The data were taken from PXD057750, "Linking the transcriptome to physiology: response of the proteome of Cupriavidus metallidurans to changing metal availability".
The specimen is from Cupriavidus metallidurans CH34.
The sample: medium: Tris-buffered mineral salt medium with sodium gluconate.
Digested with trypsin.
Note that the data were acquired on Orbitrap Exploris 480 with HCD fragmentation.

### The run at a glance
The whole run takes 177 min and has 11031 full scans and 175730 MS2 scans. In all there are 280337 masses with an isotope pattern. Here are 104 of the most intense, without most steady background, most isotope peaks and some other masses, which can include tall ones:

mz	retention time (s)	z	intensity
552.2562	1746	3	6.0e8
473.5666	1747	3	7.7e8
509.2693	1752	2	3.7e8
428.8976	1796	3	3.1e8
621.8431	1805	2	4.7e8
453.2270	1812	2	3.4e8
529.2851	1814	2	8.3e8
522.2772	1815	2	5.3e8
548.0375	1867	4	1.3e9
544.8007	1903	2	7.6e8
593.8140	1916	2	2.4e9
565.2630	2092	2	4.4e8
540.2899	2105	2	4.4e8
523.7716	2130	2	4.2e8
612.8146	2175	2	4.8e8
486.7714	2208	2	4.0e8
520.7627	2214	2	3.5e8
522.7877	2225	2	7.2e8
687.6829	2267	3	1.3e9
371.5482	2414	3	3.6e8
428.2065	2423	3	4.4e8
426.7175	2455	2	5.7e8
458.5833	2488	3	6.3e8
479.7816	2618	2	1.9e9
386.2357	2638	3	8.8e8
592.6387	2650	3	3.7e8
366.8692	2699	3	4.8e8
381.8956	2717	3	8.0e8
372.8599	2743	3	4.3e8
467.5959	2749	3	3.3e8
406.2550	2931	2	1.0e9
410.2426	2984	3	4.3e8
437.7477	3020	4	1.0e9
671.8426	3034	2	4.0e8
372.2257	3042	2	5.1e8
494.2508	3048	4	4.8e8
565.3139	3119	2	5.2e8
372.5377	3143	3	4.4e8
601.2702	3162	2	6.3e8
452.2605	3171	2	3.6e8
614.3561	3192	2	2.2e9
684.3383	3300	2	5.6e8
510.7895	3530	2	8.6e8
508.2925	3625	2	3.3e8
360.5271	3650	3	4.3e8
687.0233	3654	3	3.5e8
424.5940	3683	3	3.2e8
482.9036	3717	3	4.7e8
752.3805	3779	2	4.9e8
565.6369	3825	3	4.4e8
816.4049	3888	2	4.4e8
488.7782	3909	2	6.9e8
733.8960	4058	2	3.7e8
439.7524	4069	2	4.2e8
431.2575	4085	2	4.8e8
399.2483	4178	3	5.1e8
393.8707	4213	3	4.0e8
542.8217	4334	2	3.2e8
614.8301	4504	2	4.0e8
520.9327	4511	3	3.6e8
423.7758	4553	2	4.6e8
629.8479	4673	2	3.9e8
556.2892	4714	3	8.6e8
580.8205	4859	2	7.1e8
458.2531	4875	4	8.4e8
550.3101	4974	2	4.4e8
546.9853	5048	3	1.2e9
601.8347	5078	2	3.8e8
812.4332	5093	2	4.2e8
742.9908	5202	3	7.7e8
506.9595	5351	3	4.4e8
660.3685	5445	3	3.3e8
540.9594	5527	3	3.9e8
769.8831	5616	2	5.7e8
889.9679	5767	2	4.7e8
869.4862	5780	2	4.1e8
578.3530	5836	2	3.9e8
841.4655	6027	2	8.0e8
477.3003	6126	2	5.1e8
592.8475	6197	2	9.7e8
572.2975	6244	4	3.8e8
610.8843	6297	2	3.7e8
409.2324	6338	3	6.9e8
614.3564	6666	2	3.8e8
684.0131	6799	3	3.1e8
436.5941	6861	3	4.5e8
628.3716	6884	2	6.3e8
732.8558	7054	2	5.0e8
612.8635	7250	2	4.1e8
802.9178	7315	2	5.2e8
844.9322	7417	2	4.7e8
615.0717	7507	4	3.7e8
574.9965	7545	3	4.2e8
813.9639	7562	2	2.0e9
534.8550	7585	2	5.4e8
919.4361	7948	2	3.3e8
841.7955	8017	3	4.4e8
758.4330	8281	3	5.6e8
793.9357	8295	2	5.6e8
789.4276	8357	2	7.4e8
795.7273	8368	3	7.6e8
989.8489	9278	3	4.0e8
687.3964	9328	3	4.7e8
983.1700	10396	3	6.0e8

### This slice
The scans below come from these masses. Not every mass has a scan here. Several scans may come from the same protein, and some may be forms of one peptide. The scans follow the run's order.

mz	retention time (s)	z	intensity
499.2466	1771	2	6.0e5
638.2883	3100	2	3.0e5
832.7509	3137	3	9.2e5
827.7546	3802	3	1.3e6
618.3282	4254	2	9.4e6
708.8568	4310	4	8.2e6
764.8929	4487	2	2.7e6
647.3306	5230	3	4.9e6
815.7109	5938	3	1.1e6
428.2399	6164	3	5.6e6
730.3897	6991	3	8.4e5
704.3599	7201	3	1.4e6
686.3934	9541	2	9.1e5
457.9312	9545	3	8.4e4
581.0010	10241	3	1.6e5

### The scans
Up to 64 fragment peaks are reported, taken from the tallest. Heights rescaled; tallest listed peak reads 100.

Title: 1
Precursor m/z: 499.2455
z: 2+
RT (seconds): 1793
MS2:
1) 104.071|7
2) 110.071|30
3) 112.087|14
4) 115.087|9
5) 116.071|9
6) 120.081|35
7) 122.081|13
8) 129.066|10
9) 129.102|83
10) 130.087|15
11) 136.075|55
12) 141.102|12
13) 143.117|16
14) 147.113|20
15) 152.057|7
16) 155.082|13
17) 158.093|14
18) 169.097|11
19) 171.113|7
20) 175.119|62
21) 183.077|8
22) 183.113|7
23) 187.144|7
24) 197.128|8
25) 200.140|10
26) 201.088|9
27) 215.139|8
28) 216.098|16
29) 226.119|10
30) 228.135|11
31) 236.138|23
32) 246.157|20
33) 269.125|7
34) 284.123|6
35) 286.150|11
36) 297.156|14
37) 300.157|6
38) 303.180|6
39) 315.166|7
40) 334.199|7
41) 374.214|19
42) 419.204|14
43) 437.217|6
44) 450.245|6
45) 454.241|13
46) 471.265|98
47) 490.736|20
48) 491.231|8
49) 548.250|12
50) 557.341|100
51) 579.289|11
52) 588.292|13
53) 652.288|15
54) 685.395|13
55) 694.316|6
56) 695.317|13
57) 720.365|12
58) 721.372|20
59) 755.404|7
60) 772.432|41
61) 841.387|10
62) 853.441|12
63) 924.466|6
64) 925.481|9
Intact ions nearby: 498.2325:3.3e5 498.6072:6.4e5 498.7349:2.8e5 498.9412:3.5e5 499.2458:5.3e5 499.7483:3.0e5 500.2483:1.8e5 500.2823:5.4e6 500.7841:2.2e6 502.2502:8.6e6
Possible sequences:
#1 RFDEFQR [very high, 99%]
Source protein: Transcriptional regulator HxlR family (Rmet_4546, Q1LEL5)
Assigned peaks:
175.119: y1
303.180: y2
450.245: y3
579.289: y4
694.316: y5
841.387: y6
419.204: b3
548.250: b4
695.317: b5
158.093: y1-NH3
286.150: y2-NH3
490.736: parent-NH3^2
112.087: imm(R-NH3)
120.081: imm(F)

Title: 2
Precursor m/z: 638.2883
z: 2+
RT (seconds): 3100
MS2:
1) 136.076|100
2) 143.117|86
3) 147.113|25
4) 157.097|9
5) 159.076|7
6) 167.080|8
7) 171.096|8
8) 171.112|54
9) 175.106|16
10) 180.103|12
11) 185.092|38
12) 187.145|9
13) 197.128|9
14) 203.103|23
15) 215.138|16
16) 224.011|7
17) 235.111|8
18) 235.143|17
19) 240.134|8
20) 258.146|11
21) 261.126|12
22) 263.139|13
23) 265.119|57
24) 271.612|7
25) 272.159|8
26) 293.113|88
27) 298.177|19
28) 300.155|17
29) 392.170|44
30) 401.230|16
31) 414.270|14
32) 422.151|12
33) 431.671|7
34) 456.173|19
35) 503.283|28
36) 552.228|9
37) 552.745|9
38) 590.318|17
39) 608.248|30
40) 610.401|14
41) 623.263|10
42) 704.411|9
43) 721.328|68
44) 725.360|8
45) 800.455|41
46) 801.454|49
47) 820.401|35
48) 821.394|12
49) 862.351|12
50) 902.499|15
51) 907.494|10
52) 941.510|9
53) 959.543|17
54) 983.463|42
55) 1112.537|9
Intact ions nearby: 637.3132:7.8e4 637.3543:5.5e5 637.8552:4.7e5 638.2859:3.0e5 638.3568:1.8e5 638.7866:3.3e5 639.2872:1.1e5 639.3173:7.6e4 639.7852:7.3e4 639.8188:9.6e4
Possible sequences:
#1 YEYVLTDC(cam)GR [very high, 99%]
Source protein: Transcriptional regulator HxlR family (Rmet_4546, Q1LEL5)
Assigned peaks:
392.170: y3
608.248: y5
721.328: y6
820.401: y7
983.463: y8
293.113: b2
456.173: b3
265.119: a2
136.076: imm(Y)

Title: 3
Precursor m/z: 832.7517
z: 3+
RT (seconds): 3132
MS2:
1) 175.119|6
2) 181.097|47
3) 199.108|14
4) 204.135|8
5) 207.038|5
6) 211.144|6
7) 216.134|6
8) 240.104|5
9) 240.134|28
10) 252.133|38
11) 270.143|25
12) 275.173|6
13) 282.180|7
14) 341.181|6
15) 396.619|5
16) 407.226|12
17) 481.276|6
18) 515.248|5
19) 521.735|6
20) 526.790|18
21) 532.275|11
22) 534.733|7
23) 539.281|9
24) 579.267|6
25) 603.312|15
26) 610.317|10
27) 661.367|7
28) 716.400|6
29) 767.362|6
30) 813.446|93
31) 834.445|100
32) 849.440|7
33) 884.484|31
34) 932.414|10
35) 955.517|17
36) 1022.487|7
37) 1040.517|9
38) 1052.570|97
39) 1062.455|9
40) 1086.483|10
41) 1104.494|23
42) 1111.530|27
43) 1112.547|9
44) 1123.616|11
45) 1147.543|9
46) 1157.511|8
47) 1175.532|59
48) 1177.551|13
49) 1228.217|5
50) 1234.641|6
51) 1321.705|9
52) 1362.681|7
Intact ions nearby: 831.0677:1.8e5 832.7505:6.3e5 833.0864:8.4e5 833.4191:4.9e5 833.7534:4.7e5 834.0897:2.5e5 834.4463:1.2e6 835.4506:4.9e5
Possible sequences:
#1 LSSATSHM(ox)TTAAPTAPAAPLAQEAGK [very high, 99%]
Source protein: Transcriptional regulator HxlR family (Rmet_4546, Q1LEL5)
Assigned peaks:
204.135: y2
275.173: y3
532.275: y5
603.312: y6
716.400: y7
813.446: y8
407.226: y8^2
884.484: y9
955.517: y10
1052.570: y11
526.790: y11^2
1123.616: y12
1321.705: y14
661.367: y14^2
932.414: b9
1104.494: b11
1175.532: b12
1111.530: b23^2
515.248: y5-NH3
270.143: b3-H2O
341.181: b4-H2O
1086.483: b11-H2O
1157.511: b12-H2O
579.267: b12-H2O^2
1147.543: a12
181.097: int. PT-H2O
199.108: int. PT
211.144: int. PL
240.134: int. AAP
282.180: int. APL
539.281: int. PLAQE
610.317: int. PLAQEA

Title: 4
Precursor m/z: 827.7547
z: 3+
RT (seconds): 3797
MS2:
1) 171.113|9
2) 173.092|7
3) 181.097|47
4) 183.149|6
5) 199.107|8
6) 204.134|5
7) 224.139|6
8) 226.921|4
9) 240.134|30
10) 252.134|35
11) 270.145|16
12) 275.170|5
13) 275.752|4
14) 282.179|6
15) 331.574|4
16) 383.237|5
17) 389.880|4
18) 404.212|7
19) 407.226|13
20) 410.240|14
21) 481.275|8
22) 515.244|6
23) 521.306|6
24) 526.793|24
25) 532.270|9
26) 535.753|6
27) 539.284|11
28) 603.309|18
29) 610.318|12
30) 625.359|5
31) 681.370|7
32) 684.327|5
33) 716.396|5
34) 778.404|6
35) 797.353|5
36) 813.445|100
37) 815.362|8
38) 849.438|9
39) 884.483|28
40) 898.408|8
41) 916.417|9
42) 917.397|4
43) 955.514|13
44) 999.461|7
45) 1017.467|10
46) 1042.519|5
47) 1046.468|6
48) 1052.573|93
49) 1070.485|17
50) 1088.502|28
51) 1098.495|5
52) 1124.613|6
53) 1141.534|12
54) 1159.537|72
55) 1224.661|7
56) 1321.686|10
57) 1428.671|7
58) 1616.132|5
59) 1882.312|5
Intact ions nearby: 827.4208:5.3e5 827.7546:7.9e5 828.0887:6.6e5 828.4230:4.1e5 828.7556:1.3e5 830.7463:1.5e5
Possible sequences:
#1 LSSATSHMTTAAPTAPAAPLAQEAGK at M+1 [very high, 99%]
Source protein: Transcriptional regulator HxlR family (Rmet_4546, Q1LEL5)
Assigned peaks:
204.134: y2
275.170: y3
404.212: y4
532.270: y5
603.309: y6
716.396: y7
813.445: y8
407.226: y8^2
884.483: y9
955.514: y10
1052.573: y11
526.793: y11^2
1224.661: y13
684.327: b7
815.362: b8
916.417: b9
1017.467: b10
1088.502: b11
1159.537: b12
1428.671: b15
515.244: y5-NH3
270.145: b3-H2O
797.353: b8-H2O
898.408: b9-H2O
999.461: b10-H2O
1070.485: b11-H2O
535.753: b11-H2O^2
1141.534: b12-H2O
171.113: int. PT-CO
173.092: int. AT
181.097: int. PT-H2O
199.107: int. PT
240.134: int. AAP
282.179: int. APL
410.240: int. PLAQ
521.306: int. PAAPLA
539.284: int. PLAQE
610.318: int. PLAQEA

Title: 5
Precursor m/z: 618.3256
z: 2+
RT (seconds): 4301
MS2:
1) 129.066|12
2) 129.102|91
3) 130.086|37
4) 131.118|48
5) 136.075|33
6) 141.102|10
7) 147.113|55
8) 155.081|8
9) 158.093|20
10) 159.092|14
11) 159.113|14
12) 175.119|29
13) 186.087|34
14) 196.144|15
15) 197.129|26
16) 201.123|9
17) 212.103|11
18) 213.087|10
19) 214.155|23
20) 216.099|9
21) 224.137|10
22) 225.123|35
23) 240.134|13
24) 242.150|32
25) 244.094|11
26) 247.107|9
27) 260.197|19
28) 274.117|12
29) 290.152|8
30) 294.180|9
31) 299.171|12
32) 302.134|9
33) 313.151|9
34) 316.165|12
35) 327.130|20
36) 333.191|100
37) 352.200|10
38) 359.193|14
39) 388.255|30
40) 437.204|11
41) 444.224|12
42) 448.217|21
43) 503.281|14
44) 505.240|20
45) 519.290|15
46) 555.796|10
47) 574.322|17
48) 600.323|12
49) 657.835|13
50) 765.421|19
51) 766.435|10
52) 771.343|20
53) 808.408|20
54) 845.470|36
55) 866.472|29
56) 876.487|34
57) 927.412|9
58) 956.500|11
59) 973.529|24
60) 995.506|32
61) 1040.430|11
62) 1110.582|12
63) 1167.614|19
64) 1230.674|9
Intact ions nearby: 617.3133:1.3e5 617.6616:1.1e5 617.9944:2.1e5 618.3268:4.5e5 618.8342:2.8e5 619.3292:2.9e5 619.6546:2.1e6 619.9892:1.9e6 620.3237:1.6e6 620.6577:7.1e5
Possible sequences: unassigned

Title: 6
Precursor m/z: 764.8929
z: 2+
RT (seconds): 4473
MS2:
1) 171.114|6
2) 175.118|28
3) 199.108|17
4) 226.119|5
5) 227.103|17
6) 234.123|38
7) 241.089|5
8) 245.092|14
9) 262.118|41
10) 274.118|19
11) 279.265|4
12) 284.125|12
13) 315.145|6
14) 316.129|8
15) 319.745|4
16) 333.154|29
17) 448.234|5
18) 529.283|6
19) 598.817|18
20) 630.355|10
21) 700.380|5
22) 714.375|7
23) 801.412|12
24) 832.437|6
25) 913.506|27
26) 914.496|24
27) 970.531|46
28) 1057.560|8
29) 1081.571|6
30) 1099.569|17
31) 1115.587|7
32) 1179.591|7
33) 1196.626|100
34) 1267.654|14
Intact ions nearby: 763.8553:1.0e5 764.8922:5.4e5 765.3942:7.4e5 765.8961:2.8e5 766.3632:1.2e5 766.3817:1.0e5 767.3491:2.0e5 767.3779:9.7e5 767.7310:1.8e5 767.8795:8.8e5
Possible sequences:
#1 NFAPEGPSVQIVDR [very high, 99%]
Source protein: Transcriptional regulator HxlR family (Rmet_4546, Q1LEL5)
Assigned peaks:
175.118: y1
630.355: y5
913.506: y8
970.531: y9
1099.569: y10
1196.626: y11
598.817: y11^2
1267.654: y12
262.118: b2
333.154: b3
1081.571: y10-H2O
1179.591: y11-NH3
245.092: b2-NH3
315.145: b3-H2O
316.129: b3-NH3
234.123: a2
199.108: int. PE-CO
227.103: int. PE
284.125: int. PEG

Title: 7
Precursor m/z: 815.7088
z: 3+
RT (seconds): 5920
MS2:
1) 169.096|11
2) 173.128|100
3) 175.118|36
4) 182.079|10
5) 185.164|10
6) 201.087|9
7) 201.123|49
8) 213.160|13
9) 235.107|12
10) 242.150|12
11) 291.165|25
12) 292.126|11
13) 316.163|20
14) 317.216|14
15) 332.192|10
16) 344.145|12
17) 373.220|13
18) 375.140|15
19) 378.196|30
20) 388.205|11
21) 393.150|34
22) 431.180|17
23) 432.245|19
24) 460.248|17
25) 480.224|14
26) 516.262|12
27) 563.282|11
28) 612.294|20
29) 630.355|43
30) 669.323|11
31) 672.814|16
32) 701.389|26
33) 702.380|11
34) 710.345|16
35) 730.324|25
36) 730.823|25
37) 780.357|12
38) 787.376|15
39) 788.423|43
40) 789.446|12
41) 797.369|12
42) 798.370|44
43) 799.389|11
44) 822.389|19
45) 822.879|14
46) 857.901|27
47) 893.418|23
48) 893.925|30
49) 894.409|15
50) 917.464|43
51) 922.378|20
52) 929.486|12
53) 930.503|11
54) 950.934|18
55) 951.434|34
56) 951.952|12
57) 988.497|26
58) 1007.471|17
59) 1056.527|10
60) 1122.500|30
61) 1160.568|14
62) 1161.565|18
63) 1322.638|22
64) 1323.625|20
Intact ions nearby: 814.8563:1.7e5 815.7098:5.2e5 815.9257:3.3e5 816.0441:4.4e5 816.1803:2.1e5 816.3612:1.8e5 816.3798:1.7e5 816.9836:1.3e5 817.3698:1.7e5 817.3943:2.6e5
Possible sequences: unidentified

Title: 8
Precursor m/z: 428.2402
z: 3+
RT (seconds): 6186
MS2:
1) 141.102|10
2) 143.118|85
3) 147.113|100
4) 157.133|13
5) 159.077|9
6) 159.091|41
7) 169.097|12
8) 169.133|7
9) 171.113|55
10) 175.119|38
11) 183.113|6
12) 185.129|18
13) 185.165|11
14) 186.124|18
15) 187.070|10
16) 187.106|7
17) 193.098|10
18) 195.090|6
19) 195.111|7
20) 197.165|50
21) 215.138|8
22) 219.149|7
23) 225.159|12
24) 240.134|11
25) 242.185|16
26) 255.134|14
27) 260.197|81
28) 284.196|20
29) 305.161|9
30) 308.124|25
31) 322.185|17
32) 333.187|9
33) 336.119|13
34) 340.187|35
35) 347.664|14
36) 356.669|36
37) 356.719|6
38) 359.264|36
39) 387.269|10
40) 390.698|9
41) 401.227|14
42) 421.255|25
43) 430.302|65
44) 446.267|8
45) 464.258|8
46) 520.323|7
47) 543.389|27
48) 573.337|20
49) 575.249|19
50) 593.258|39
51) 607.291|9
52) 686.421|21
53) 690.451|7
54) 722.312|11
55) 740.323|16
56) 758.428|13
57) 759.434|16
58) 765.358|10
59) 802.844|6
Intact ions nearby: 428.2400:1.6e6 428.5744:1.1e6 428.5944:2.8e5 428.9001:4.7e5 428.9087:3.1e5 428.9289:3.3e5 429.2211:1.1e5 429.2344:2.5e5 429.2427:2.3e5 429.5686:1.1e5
Possible sequences: no confident match

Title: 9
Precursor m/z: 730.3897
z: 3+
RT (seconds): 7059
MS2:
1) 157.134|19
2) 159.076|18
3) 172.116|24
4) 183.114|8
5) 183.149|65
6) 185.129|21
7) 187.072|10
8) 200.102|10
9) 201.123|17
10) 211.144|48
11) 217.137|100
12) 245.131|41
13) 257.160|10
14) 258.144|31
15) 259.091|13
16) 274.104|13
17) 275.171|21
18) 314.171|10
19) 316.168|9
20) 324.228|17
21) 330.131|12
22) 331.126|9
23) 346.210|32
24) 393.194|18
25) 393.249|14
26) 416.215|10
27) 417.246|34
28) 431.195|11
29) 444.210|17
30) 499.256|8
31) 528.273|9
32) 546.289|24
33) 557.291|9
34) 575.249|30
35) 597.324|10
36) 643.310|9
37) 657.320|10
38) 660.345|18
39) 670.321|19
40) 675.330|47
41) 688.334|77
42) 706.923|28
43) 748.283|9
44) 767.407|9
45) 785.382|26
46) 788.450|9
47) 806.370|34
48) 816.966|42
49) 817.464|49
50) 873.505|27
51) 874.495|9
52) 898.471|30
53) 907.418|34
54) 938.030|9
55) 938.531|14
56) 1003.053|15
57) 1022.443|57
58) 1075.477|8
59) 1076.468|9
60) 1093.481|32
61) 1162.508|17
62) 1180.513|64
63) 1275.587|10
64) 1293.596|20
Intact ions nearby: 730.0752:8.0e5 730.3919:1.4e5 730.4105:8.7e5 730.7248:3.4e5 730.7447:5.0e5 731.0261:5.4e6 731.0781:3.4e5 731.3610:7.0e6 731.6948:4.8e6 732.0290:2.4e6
Possible sequences: none found
Several fragments fit a peptide of similar m/z: MLADSGLPIISADTMEEAAQK [z=3] - b2 245.131, y2 275.171, b3 316.168, y3 346.210, y4 417.246, b4 431.195, y5 546.289, b6 575.249, y6 675.330, b7 688.334, b8 785.382, y7 806.370, b9 898.471, y8 907.418, y9 1022.443, y10 1093.481, y11 1180.513, y12 1293.596

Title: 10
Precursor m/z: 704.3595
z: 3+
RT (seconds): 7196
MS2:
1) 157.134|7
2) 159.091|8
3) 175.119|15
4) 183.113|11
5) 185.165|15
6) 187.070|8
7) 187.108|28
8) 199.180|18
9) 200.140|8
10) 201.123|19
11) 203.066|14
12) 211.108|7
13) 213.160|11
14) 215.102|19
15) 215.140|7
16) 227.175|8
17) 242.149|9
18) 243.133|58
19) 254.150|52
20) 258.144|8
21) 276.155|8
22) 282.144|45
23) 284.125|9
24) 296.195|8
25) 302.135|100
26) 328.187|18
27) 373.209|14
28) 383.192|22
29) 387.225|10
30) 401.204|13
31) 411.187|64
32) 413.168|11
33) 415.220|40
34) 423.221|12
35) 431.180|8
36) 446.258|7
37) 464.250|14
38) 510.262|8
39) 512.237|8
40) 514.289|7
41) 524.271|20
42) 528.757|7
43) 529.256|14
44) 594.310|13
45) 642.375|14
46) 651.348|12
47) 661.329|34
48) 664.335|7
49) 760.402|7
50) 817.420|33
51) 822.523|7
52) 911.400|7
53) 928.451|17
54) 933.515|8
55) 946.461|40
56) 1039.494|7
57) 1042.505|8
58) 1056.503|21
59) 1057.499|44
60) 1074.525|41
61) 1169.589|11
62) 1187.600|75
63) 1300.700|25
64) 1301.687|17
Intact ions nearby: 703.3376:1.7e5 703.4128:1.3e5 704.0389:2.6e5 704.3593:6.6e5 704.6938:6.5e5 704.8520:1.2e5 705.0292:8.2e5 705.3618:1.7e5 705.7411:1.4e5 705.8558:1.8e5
Possible sequences: no confident match

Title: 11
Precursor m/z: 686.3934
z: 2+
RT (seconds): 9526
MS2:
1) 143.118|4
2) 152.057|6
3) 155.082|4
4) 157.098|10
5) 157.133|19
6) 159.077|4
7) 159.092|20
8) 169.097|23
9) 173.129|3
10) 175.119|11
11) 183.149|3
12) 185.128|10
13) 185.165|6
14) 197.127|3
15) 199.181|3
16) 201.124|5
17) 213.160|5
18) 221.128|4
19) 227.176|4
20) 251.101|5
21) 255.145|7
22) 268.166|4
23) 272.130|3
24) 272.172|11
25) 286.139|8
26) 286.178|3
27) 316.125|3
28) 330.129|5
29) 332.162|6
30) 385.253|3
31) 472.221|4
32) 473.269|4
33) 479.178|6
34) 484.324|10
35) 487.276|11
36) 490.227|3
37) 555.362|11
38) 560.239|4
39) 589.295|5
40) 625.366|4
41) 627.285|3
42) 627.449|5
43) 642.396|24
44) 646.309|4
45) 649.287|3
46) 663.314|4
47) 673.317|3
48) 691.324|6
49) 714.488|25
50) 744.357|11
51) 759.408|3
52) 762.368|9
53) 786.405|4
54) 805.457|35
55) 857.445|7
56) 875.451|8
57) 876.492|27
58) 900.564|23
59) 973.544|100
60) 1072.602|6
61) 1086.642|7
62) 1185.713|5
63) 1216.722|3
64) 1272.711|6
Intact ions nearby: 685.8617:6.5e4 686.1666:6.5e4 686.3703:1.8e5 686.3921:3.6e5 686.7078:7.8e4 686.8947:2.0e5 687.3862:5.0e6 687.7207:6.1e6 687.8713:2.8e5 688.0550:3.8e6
Possible sequences:
#1 VGEWWSILILR [very high, 99%]
Source protein: Transcriptional regulator HxlR family (Rmet_4546, Q1LEL5)
Assigned peaks:
175.119: y1
627.449: y5
714.488: y6
900.564: y7
1086.642: y8
1272.711: y10
157.098: b2
286.139: b3
472.221: b4
159.092: imm(W)
Probably co-isolated: ALTFDDVLLVPAYSAVLPR [z=3] - b2 185.128, y2 272.172, b3 286.178, y3 385.253, y4 484.324, y5 555.362, y6 642.396, b7 762.368, y7 805.457, b8 875.451, y8 876.492, y9 973.544

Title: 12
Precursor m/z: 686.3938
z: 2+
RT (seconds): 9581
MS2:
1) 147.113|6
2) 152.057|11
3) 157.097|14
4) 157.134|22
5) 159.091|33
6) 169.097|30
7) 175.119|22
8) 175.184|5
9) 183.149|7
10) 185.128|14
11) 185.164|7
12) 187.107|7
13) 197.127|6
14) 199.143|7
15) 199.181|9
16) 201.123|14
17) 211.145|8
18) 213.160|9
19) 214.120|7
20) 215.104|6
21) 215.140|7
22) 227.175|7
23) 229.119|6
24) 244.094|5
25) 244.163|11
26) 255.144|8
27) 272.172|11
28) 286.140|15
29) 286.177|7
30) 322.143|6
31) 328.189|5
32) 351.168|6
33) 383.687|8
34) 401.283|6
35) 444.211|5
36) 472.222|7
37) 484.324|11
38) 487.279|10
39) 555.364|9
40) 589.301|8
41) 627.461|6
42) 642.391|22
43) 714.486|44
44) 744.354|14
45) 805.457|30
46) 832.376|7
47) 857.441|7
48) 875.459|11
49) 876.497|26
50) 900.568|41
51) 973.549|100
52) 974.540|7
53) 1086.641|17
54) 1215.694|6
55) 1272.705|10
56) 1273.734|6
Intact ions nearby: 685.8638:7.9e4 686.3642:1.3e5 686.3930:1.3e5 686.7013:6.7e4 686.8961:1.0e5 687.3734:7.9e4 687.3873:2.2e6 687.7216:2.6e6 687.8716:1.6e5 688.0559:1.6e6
Same precursor as scan 11. The peaks in common include scan 11's b3, b4, y1, y5, y6, y7, y8 and y10.
Possible sequences:
#1 VGEWWSILILR [very high, 99%]
Source protein: Transcriptional regulator HxlR family (Rmet_4546, Q1LEL5)
Assigned peaks:
175.119: y1
401.283: y3
627.461: y5
714.486: y6
900.568: y7
1086.641: y8
1215.694: y9
1272.705: y10
157.097: b2
286.140: b3
472.222: b4
159.091: imm(W)
Probably co-isolated: ALTFDDVLLVPAYSAVLPR [z=3] - b2 185.128, y2 272.172, b3 286.177, y4 484.324, y5 555.364, y6 642.391, y7 805.457, y8 876.497, y9 973.549

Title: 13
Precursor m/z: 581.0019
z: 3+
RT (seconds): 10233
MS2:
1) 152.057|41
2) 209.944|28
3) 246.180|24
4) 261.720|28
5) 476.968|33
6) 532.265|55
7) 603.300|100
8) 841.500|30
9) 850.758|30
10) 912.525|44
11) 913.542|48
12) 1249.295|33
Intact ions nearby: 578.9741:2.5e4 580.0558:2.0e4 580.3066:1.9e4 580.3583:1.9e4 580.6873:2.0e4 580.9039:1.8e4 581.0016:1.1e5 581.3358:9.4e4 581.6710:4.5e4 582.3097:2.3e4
Possible sequences:
#1 DFRPVLLALLAWGNR [high, 90%]
Source protein: Transcriptional regulator HxlR family (Rmet_4546, Q1LEL5)
Assigned peaks:
532.265: y4
603.300: y5
841.500: b7
912.525: b8

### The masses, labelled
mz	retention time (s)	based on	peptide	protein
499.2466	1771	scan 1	RFDEFQR	Transcriptional regulator HxlR family (Q1LEL5)
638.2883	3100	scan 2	YEYVLTDC(cam)GR	Transcriptional regulator HxlR family (Q1LEL5)
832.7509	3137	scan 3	LSSATSHM(ox)TTAAPTAPAAPLAQEAGK	Transcriptional regulator HxlR family (Q1LEL5)
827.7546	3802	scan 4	LSSATSHMTTAAPTAPAAPLAQEAGK at M+1	Transcriptional regulator HxlR family (Q1LEL5)
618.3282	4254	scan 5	unassigned	-
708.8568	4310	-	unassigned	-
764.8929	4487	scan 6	NFAPEGPSVQIVDR	Transcriptional regulator HxlR family (Q1LEL5)
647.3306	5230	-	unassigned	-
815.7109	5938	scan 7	unassigned	-
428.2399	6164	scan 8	unassigned	-
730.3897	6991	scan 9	unassigned	-
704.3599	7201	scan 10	unassigned	-
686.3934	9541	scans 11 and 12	VGEWWSILILR	Transcriptional regulator HxlR family (Q1LEL5)
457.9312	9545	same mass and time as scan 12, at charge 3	VGEWWSILILR	Transcriptional regulator HxlR family (Q1LEL5)
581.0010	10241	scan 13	DFRPVLLALLAWGNR	Transcriptional regulator HxlR family (Q1LEL5)

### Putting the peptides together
- Scans 1, 2, 3, 4, 6, 11, 12 and 13: 6 peptides of Transcriptional regulator HxlR family (Rmet_4546, Q1LEL5). These scans cover residues 29-39, 47-53, 87-125 and 166-191 of its 193 residues.